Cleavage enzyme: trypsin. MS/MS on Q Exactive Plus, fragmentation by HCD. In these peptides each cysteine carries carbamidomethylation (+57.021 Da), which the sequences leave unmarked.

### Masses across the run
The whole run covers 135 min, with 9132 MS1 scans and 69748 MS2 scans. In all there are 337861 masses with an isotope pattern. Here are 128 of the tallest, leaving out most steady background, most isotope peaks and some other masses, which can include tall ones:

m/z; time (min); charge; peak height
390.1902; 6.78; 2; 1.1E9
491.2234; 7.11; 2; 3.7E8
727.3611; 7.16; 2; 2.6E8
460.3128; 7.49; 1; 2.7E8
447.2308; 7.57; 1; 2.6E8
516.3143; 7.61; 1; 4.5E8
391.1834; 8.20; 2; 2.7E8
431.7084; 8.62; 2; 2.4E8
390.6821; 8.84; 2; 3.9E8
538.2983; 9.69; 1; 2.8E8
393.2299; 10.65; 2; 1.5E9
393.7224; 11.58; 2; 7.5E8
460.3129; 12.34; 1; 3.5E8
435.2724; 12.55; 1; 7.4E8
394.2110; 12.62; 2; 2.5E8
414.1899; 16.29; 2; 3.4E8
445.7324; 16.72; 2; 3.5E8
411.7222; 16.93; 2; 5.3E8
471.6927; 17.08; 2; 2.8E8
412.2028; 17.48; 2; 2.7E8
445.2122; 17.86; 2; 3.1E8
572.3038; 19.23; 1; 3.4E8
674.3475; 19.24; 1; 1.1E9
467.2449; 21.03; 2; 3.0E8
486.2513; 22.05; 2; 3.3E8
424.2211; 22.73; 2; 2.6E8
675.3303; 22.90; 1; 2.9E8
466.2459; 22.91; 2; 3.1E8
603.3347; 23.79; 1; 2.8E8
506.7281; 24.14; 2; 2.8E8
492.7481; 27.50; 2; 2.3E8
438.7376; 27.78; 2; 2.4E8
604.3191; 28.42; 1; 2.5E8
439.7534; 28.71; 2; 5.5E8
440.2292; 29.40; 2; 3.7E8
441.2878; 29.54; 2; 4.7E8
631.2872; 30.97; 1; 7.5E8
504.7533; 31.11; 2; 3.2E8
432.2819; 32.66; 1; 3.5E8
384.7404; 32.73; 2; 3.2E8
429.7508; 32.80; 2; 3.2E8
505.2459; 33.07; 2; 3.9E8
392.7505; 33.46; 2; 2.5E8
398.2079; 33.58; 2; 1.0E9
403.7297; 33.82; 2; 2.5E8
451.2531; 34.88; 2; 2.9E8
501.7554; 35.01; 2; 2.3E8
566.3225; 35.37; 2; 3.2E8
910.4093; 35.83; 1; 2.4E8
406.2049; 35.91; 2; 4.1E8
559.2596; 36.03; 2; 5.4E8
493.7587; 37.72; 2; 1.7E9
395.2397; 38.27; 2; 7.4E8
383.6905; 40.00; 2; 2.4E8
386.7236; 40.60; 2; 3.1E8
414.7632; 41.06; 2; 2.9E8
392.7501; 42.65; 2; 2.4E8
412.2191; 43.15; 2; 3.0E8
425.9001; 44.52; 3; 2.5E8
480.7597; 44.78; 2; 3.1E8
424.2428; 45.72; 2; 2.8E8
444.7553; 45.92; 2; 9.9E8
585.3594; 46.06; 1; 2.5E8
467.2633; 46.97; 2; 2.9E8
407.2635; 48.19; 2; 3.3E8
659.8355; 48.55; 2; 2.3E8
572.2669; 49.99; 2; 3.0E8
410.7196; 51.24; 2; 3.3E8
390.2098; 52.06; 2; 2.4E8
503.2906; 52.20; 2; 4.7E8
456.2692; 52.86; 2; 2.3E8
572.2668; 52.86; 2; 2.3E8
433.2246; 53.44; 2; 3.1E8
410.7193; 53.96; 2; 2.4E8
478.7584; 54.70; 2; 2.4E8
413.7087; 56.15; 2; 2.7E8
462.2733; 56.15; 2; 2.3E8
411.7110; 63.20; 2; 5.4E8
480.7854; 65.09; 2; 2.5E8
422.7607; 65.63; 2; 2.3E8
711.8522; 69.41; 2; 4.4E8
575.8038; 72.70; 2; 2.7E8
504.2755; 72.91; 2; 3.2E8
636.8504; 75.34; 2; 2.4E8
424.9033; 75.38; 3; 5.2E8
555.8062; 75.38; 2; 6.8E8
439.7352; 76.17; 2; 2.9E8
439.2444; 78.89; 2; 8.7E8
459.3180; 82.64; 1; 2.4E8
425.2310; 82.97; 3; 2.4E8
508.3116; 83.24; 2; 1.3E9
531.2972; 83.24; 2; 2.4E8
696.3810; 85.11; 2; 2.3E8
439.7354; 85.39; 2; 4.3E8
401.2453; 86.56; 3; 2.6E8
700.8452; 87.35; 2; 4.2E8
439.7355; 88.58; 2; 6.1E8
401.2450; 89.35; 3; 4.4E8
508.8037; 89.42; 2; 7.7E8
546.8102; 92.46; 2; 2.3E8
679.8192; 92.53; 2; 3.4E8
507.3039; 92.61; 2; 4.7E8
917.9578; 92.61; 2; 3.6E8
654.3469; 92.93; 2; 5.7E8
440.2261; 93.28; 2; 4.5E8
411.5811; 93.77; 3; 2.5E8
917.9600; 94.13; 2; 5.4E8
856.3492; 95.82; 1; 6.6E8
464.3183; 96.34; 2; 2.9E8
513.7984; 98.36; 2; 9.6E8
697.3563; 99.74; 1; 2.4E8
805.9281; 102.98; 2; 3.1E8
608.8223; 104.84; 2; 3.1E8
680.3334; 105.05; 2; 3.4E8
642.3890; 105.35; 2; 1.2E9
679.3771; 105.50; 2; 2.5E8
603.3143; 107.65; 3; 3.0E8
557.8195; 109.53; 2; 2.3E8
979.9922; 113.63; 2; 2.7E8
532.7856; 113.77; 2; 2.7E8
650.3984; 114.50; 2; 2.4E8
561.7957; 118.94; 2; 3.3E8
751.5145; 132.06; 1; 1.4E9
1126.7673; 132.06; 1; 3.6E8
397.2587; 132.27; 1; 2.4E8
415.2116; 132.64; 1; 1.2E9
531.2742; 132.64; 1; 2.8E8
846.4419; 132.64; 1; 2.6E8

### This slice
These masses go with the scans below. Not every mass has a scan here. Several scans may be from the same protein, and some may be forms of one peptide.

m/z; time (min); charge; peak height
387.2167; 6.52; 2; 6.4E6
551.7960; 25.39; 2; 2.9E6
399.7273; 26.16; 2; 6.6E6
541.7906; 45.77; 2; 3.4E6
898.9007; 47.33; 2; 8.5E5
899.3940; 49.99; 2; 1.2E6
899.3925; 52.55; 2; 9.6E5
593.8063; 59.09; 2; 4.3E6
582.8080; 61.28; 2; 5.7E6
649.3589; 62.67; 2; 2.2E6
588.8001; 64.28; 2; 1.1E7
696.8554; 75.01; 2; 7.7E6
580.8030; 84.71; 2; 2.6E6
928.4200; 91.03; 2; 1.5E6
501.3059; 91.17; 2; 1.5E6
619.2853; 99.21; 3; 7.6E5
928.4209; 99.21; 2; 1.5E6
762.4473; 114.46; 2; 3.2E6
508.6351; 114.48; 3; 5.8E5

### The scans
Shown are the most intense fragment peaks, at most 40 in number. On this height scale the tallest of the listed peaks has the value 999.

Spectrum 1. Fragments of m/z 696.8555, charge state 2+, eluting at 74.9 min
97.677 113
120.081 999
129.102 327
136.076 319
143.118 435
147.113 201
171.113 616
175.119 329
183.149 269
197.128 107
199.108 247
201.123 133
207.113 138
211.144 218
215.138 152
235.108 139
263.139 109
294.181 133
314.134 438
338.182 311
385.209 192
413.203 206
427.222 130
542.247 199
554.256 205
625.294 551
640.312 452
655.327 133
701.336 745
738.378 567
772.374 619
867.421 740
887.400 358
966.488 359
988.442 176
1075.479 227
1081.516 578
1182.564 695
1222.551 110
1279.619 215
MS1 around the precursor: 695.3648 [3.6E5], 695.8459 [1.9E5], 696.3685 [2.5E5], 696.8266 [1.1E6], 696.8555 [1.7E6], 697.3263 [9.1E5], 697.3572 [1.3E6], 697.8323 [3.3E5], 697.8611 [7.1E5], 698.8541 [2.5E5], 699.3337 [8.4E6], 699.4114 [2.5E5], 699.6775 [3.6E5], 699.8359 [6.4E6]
Best hit: IPTDVEIASEYR
Certainty: 99%
Peak identities: 175.119 -> y1 | 338.182 -> y2 | 554.256 -> y4 | 625.294 -> y5 | 738.378 -> y6 | 867.421 -> y7 | 966.488 -> y8 | 1081.516 -> y9 | 1182.564 -> y10 | 1279.619 -> y11 | 640.312 -> y11^2 | 211.144 -> b2 | 427.222 -> b4 | 655.327 -> b6 | 294.181 -> b3-H2O | 183.149 -> a2 | 171.113 -> int(PT-CO) | 199.108 -> int(PT) | 314.134 -> int(PTD) | 413.203 -> int(PTDV) | 542.247 -> int(PTDVE) | 136.076 -> Imm-Y

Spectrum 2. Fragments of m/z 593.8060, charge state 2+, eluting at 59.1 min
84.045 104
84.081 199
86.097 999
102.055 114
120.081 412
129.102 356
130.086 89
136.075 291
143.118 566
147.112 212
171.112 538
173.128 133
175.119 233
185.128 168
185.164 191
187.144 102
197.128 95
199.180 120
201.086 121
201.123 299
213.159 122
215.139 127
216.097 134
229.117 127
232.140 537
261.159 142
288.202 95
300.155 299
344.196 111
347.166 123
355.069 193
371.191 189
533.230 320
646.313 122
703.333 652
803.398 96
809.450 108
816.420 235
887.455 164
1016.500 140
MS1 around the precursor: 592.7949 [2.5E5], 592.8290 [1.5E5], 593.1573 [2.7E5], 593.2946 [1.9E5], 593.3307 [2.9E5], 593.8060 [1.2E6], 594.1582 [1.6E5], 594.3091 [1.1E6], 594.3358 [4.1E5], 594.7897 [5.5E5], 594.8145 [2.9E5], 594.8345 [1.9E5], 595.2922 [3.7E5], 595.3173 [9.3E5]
Best hit: AVEALGLGEN(deam)GR
Certainty: 99%
Peak identities: 175.119 -> y1 | 232.140 -> y2 | 347.166 -> y3 | 533.230 -> y5 | 646.313 -> y6 | 703.333 -> y7 | 816.420 -> y8 | 887.455 -> y9 | 1016.500 -> y10 | 171.112 -> b2 | 300.155 -> b3 | 371.191 -> b4 | 143.118 -> a2 | 185.128 -> int(AL) | 201.086 -> int(EA) | 201.123 -> int(VE-CO) | 229.117 -> int(VE) | 84.045 -> Imm-E-H2O | 86.097 -> Imm-L/I | 102.055 -> Imm-E

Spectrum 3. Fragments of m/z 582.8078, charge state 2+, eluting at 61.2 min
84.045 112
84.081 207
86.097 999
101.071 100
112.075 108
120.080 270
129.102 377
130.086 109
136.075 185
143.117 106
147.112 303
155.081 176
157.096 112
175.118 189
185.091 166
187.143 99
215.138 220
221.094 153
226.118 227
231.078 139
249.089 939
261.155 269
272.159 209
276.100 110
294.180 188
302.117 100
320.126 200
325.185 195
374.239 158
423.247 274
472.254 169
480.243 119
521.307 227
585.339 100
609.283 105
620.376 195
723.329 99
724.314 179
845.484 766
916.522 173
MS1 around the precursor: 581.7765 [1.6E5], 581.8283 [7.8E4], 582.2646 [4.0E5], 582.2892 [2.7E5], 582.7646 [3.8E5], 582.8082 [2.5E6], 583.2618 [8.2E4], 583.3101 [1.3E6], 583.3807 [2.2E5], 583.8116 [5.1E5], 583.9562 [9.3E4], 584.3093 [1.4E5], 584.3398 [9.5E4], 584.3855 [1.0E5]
Best hit: M(ox)TAPQVFIGGK
Certainty: 99%
Peak identities: 147.112 -> y1 | 261.155 -> y3 | 374.239 -> y4 | 521.307 -> y5 | 620.376 -> y6 | 845.484 -> y8 | 423.247 -> y8^2 | 916.522 -> y9 | 249.089 -> b2 | 320.126 -> b3 | 129.102 -> y1-H2O | 130.086 -> y1-NH3 | 185.091 -> b2-CH4SO | 231.078 -> b2-H2O | 302.117 -> b3-H2O | 221.094 -> a2 | 226.118 -> int(PQ) | 325.185 -> int(PQV) | 472.254 -> int(PQVF) | 585.339 -> int(PQVFI) | 84.045 -> Imm-Q-NH3 | 84.081 -> Imm-K-NH3 | 86.097 -> Imm-L/I | 101.071 -> Imm-Q | 120.080 -> Imm-F

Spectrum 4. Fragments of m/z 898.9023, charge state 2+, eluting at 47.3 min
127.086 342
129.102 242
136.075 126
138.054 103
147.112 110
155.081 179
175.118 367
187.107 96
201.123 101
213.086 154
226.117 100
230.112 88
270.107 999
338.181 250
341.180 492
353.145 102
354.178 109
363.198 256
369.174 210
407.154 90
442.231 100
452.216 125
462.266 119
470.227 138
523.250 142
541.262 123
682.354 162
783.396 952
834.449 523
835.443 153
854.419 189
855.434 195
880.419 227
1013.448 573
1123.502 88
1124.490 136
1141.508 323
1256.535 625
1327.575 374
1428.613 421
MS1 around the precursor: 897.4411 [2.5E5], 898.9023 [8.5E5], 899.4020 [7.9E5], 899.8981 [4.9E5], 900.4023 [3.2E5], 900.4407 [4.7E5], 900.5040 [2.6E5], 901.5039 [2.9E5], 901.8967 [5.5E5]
Best hit: GPDVTADQN(deam)DTGYVTSR
Certainty: 95%
Peak identities: 175.118 -> y1 | 363.198 -> y3 | 462.266 -> y4 | 682.354 -> y6 | 783.396 -> y7 | 1013.448 -> y9 | 1141.508 -> y10 | 1256.535 -> y11 | 1327.575 -> y12 | 1428.613 -> y13 | 155.081 -> b2 | 270.107 -> b3 | 369.174 -> b4 | 470.227 -> b5 | 541.262 -> b6 | 880.419 -> y8-H2O | 1123.502 -> y10-H2O | 1124.490 -> y10-NH3 | 452.216 -> b5-H2O | 523.250 -> b6-H2O | 127.086 -> a2 | 341.180 -> a4 | 442.231 -> a5 | 201.123 -> int(VT) | 213.086 -> int(PD) | 136.075 -> Imm-Y

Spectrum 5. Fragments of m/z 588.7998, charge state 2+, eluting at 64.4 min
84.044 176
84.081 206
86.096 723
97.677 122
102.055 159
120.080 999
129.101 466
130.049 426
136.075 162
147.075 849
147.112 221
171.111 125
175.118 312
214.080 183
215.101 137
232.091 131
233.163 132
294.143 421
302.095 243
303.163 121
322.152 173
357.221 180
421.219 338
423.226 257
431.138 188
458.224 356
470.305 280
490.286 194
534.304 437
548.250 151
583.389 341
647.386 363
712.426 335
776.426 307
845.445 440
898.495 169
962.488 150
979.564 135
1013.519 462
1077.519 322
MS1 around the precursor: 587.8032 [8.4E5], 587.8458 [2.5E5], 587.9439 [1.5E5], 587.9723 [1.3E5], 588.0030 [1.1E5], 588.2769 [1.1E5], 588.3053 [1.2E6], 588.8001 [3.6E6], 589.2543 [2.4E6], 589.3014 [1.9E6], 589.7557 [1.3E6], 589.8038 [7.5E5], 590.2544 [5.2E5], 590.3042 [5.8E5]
Best hit: VDGEELLVM(ox)R
Certainty: 99%
Peak identities: 175.118 -> y1 | 322.152 -> y2 | 421.219 -> y3 | 534.304 -> y4 | 647.386 -> y5 | 776.426 -> y6 | 962.488 -> y8 | 1077.519 -> y9 | 215.101 -> b2 | 357.221 -> y3-CH4SO | 470.305 -> y4-CH4SO | 583.389 -> y5-CH4SO | 712.426 -> y6-CH4SO | 898.495 -> y8-CH4SO | 1013.519 -> y9-CH4SO | 302.095 -> int(DGE) | 431.138 -> int(DGEE) | 84.044 -> Imm-E-H2O | 86.096 -> Imm-L/I | 102.055 -> Imm-E

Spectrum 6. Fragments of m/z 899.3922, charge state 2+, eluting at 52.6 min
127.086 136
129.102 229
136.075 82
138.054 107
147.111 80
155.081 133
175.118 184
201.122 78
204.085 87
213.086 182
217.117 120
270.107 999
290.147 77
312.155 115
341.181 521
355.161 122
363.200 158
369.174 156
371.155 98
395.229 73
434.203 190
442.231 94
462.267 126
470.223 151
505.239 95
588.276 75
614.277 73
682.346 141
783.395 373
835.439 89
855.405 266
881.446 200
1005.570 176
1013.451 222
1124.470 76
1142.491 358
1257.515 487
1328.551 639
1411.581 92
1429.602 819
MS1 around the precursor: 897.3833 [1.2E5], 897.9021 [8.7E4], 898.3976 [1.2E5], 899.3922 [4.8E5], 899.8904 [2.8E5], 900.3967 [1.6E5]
Compared with scan 4, this peptide measures about 0.98 Da heavier. Recurring here: that scan's b4, b5, y1, y3, y4, y6, y7 and y9. Moved by the same mass: that scan's y10 to 1142.491, y11 to 1257.515, y12 to 1328.551, y13 to 1429.602.
Best hit: GPDVTADQ(deam)N(deam)DTGYVTSR
Certainty: 99%
Peak identities: 175.118 -> y1 | 363.200 -> y3 | 462.267 -> y4 | 682.346 -> y6 | 783.395 -> y7 | 1013.451 -> y9 | 1142.491 -> y10 | 1257.515 -> y11 | 1328.551 -> y12 | 1429.602 -> y13 | 155.081 -> b2 | 270.107 -> b3 | 369.174 -> b4 | 470.223 -> b5 | 1124.470 -> y10-H2O | 1411.581 -> y13-H2O | 127.086 -> a2 | 341.181 -> a4 | 442.231 -> a5 | 201.122 -> int(VT) | 213.086 -> int(PD) | 312.155 -> int(PDV) | 136.075 -> Imm-Y

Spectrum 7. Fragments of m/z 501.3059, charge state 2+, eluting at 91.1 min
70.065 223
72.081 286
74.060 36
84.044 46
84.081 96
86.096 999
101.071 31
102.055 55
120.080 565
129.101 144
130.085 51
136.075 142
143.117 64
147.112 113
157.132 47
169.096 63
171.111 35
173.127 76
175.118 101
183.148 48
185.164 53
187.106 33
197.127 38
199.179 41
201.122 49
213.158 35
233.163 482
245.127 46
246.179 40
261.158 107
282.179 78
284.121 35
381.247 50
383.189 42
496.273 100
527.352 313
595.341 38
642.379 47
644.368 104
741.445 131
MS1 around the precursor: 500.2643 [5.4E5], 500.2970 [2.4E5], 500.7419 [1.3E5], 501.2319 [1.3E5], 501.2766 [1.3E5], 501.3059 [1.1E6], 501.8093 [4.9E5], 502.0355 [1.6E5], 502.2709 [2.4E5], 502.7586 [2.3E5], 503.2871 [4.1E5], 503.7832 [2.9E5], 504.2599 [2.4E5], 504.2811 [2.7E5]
Best hit: FIVDPALVK
Certainty: 98%
Peak identities: 147.112 -> y1 | 246.179 -> y2 | 527.352 -> y5 | 642.379 -> y6 | 741.445 -> y7 | 261.158 -> b2 | 129.101 -> y1-H2O | 130.085 -> y1-NH3 | 233.163 -> a2 | 169.096 -> int(PA) | 185.164 -> int(IV-CO) | 213.158 -> int(IV) | 282.179 -> int(PAL) | 284.121 -> int(DPA) | 381.247 -> int(PALV) | 383.189 -> int(VDPA) | 70.065 -> Imm-P | 72.081 -> Imm-V | 84.081 -> Imm-K-NH3 | 86.096 -> Imm-L/I | 120.080 -> Imm-F

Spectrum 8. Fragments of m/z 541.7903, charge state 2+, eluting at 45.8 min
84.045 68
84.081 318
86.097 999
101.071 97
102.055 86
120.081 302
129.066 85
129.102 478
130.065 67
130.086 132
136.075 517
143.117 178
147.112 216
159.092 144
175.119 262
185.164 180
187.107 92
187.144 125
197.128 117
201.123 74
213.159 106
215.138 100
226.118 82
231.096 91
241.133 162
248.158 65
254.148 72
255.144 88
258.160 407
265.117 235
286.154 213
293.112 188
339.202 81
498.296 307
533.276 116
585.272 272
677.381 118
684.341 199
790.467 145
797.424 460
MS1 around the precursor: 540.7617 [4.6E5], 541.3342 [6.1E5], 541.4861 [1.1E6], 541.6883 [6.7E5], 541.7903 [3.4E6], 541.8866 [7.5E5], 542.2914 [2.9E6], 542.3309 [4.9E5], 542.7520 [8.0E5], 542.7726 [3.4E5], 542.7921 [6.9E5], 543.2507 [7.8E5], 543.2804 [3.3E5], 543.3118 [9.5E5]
Best hit: WVLVGHSER
Certainty: 98%
Peak identities: 175.119 -> y1 | 585.272 -> y5 | 684.341 -> y6 | 797.424 -> y7 | 286.154 -> b2 | 258.160 -> a2 | 533.276 -> p-NH3^2 | 84.045 -> Imm-E-H2O | 86.097 -> Imm-L/I | 102.055 -> Imm-E | 159.092 -> Imm-W

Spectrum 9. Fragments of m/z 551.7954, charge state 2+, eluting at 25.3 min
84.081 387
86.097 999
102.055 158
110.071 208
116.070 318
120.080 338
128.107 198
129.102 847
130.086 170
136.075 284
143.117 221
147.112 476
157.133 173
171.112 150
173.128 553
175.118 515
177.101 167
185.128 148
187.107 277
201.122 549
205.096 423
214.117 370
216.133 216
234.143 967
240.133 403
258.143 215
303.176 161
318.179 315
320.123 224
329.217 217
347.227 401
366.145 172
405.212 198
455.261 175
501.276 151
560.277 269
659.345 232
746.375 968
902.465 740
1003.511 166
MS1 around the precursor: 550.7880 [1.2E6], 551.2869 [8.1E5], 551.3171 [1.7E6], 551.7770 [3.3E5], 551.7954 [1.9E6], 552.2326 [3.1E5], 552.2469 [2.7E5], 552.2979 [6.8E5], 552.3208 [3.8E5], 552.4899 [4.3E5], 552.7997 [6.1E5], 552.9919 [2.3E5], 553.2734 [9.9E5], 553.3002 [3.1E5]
Best hit: VTGVSVQEQR
Certainty: 99%
Peak identities: 175.118 -> y1 | 303.176 -> y2 | 560.277 -> y4 | 659.345 -> y5 | 746.375 -> y6 | 902.465 -> y8 | 1003.511 -> y9 | 201.122 -> b2 | 258.143 -> b3 | 240.133 -> b3-H2O | 173.128 -> a2 | 102.055 -> Imm-E

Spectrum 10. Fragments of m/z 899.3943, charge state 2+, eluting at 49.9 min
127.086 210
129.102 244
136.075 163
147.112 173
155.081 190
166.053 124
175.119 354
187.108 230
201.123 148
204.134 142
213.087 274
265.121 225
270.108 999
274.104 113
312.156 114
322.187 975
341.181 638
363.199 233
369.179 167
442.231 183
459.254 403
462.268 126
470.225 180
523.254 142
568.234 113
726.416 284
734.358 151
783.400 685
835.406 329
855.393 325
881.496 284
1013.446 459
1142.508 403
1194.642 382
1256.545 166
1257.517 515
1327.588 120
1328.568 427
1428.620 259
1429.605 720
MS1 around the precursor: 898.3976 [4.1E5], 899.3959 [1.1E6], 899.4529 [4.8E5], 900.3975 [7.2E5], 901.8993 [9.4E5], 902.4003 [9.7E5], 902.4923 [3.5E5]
The same precursor as scan 6, but 3 min earlier. Recurring here: that scan's y3, y4, y7, y9, y10, y11, y12 and y13.
Best hit: GPDVTADQ(deam)N(deam)DTGYVTSR
Certainty: 99%
Peak identities: 175.119 -> y1 | 363.199 -> y3 | 462.268 -> y4 | 783.400 -> y7 | 1013.446 -> y9 | 1142.508 -> y10 | 1257.517 -> y11 | 1328.568 -> y12 | 1429.605 -> y13 | 155.081 -> b2 | 270.108 -> b3 | 369.179 -> b4 | 470.225 -> b5 | 523.254 -> b6-H2O | 127.086 -> a2 | 341.181 -> a4 | 442.231 -> a5 | 201.123 -> int(VT) | 213.087 -> int(PD) | 274.104 -> int(DTG) | 312.156 -> int(PDV) | 136.075 -> Imm-Y

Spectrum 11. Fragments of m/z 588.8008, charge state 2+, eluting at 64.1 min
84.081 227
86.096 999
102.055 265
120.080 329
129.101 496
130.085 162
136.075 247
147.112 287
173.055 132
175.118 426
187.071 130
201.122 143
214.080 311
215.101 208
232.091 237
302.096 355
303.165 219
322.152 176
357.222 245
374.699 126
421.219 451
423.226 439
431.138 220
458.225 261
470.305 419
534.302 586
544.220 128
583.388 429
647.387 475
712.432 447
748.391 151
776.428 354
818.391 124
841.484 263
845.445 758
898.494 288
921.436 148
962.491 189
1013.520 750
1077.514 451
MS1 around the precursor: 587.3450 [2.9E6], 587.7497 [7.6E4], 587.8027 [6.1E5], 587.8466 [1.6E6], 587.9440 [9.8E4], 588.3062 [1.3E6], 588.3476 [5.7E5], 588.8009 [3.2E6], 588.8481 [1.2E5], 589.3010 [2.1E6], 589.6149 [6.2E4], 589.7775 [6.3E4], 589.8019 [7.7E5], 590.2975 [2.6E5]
Same precursor as scan 5 and at about the same time. Shared peaks include that scan's y1, y2, y3, y4, y5, y6, y8 and y9.
Best hit: VDGEELLVM(ox)R
Certainty: 99%
Peak identities: 175.118 -> y1 | 322.152 -> y2 | 421.219 -> y3 | 534.302 -> y4 | 647.387 -> y5 | 776.428 -> y6 | 962.491 -> y8 | 1077.514 -> y9 | 215.101 -> b2 | 357.222 -> y3-CH4SO | 470.305 -> y4-CH4SO | 583.388 -> y5-CH4SO | 712.432 -> y6-CH4SO | 898.494 -> y8-CH4SO | 1013.520 -> y9-CH4SO | 302.096 -> int(DGE) | 431.138 -> int(DGEE) | 86.096 -> Imm-L/I | 102.055 -> Imm-E

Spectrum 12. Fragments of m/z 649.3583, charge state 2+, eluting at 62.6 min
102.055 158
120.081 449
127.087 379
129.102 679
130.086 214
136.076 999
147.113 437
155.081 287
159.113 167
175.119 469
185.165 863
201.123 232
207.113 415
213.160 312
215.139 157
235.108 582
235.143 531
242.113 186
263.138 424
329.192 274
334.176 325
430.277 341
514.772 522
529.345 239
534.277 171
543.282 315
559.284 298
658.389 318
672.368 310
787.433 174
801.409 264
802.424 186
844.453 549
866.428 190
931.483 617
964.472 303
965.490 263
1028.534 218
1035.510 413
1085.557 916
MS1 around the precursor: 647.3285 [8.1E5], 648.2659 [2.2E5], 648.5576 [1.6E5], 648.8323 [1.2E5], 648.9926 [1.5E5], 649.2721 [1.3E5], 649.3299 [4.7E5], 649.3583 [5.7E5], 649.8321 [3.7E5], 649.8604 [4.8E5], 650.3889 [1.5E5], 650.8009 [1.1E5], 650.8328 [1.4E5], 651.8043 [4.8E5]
Best hit: LVGPSGEQ(deam)VGVVR
Certainty: 99%
Peak identities: 175.119 -> y1 | 430.277 -> y4 | 529.345 -> y5 | 658.389 -> y6 | 787.433 -> y7 | 844.453 -> y8 | 931.483 -> y9 | 1028.534 -> y10 | 514.772 -> y10^2 | 1085.557 -> y11 | 543.282 -> y11^2 | 213.160 -> b2 | 534.277 -> y11-H2O^2 | 185.165 -> a2 | 242.113 -> int(GPS) | 102.055 -> Imm-E

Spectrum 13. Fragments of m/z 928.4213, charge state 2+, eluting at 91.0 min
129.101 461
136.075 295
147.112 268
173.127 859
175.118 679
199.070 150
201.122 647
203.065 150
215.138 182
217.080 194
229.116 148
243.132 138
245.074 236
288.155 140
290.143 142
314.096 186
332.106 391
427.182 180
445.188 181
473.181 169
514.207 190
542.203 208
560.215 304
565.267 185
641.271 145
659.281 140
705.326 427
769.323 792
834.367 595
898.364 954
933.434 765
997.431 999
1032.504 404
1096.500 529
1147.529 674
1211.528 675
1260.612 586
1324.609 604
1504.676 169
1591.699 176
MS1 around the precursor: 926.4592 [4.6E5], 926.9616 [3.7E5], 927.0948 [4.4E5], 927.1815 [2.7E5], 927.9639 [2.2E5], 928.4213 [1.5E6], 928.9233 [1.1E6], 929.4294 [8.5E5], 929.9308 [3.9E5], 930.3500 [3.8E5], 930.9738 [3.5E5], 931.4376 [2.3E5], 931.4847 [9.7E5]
Best hit: SLSN(deam)ELDVVEGM(ox)QFDR
Certainty: 95%
Peak identities: 175.118 -> y1 | 290.143 -> y2 | 565.267 -> y4 | 769.323 -> y6 | 898.364 -> y7 | 997.431 -> y8 | 1096.500 -> y9 | 1211.528 -> y10 | 1324.609 -> y11 | 201.122 -> b2 | 288.155 -> b3 | 705.326 -> y6-CH4SO | 834.367 -> y7-CH4SO | 933.434 -> y8-CH4SO | 1032.504 -> y9-CH4SO | 1147.529 -> y10-CH4SO | 1260.612 -> y11-CH4SO | 1504.676 -> y13-CH4SO | 514.207 -> b5-H2O | 173.127 -> a2 | 203.065 -> int(SN(deam)) | 215.138 -> int(EL-CO) | 217.080 -> int(N(deam)E-CO) | 229.116 -> int(LD) | 243.132 -> int(EL) | 245.074 -> int(N(deam)E) | 314.096 -> int(SN(deam)E-H2O) | 332.106 -> int(SN(deam)E) | 445.188 -> int(LSN(deam)E) | 473.181 -> int(N(deam)ELD)

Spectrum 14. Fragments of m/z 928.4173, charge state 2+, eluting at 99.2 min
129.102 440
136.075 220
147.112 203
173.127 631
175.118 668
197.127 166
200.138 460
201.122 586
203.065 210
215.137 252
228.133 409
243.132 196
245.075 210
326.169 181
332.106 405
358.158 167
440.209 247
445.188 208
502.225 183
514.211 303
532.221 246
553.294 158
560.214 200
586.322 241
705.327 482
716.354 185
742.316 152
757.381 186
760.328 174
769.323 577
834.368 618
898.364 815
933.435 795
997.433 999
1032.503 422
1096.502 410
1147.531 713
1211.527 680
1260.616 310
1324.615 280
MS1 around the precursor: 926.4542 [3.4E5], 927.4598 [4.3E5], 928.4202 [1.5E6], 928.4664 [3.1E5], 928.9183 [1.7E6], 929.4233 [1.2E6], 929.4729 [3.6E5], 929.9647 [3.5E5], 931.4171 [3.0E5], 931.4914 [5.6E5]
Same precursor as scan 13, but 8 min later. Recurring here: scan 13's b2, y1, y6, y7, y8, y9, y10 and y11.
Best hit: SLSN(deam)ELDVVEGM(ox)QFDR
Certainty: 90%
Peak identities: 175.118 -> y1 | 769.323 -> y6 | 898.364 -> y7 | 997.433 -> y8 | 1096.502 -> y9 | 1211.527 -> y10 | 1324.615 -> y11 | 201.122 -> b2 | 532.221 -> b5 | 760.328 -> b7 | 705.327 -> y6-CH4SO | 834.368 -> y7-CH4SO | 933.435 -> y8-CH4SO | 1032.503 -> y9-CH4SO | 1147.531 -> y10-CH4SO | 1260.616 -> y11-CH4SO | 514.211 -> b5-H2O | 742.316 -> b7-H2O | 173.127 -> a2 | 203.065 -> int(SN(deam)) | 215.137 -> int(EL-CO) | 243.132 -> int(EL) | 245.075 -> int(N(deam)E) | 332.106 -> int(SN(deam)E) | 358.158 -> int(N(deam)EL) | 445.188 -> int(LSN(deam)E)

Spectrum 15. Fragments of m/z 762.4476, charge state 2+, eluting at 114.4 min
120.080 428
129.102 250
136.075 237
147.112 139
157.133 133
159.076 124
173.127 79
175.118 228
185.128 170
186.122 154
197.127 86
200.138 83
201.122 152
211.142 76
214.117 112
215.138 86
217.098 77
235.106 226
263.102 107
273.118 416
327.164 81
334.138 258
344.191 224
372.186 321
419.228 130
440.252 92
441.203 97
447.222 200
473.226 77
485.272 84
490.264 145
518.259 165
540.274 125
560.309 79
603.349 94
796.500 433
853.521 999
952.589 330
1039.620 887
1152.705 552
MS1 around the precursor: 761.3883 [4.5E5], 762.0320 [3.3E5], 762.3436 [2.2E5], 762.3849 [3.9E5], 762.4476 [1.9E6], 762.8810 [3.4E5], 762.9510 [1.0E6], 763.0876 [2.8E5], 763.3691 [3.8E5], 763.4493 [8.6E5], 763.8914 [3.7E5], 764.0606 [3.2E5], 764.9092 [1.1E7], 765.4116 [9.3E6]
Best hit: SANVLSVGPLLQGLR
Certainty: 99%
Peak identities: 175.118 -> y1 | 796.500 -> y7 | 853.521 -> y8 | 952.589 -> y9 | 1039.620 -> y10 | 1152.705 -> y11 | 159.076 -> b2 | 273.118 -> b3 | 372.186 -> b4 | 485.272 -> b5 | 344.191 -> a4 | 173.127 -> int(LS-CO) | 186.122 -> int(NV-CO) | 201.122 -> int(LS) | 211.142 -> int(PL) | 214.117 -> int(NV)

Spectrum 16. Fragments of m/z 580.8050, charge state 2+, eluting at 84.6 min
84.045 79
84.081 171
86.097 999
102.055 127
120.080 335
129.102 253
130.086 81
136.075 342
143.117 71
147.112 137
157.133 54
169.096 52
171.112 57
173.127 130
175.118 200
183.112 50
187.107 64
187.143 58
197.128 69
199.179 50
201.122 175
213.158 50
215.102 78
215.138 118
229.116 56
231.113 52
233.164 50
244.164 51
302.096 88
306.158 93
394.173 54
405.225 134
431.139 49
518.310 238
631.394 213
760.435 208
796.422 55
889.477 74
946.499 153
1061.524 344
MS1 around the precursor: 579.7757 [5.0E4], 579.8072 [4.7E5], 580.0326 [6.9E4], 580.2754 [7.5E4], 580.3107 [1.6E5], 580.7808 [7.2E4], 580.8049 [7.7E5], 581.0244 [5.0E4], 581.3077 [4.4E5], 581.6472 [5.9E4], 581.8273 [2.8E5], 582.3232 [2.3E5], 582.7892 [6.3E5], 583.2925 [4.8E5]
Relative to scan 5, this peptide measures about 15.99 Da lighter. Recurring here: that scan's b2 and y1. Shifted by that mass: scan 5's y2 to 306.158, y3 to 405.225, y4 to 518.310, y5 to 631.394, y6 to 760.435.
Best hit: VDGEELLVMR
Certainty: 99%
Peak identities: 175.118 -> y1 | 306.158 -> y2 | 405.225 -> y3 | 518.310 -> y4 | 631.394 -> y5 | 760.435 -> y6 | 889.477 -> y7 | 946.499 -> y8 | 1061.524 -> y9 | 215.102 -> b2 | 187.107 -> a2 | 213.158 -> int(LV) | 231.113 -> int(VM) | 302.096 -> int(DGE) | 431.139 -> int(DGEE) | 84.045 -> Imm-E-H2O | 86.097 -> Imm-L/I | 102.055 -> Imm-E

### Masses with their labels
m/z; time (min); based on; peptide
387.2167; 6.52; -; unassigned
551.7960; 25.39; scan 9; VTGVSVQEQR
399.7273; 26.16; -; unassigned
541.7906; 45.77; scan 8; WVLVGHSER
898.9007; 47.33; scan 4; GPDVTADQN(deam)DTGYVTSR
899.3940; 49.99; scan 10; GPDVTADQ(deam)N(deam)DTGYVTSR
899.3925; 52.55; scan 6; GPDVTADQ(deam)N(deam)DTGYVTSR
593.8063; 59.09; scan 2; AVEALGLGEN(deam)GR
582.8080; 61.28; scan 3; M(ox)TAPQVFIGGK
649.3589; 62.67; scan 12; LVGPSGEQ(deam)VGVVR
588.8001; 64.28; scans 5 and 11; VDGEELLVM(ox)R
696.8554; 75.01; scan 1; IPTDVEIASEYR
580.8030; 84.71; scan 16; VDGEELLVMR
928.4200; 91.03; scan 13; SLSN(deam)ELDVVEGM(ox)QFDR
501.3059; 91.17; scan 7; FIVDPALVK
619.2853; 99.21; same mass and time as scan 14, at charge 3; SLSN(deam)ELDVVEGM(ox)QFDR
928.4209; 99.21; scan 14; SLSN(deam)ELDVVEGM(ox)QFDR
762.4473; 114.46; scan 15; SANVLSVGPLLQGLR
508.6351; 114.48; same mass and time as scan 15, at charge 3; SANVLSVGPLLQGLR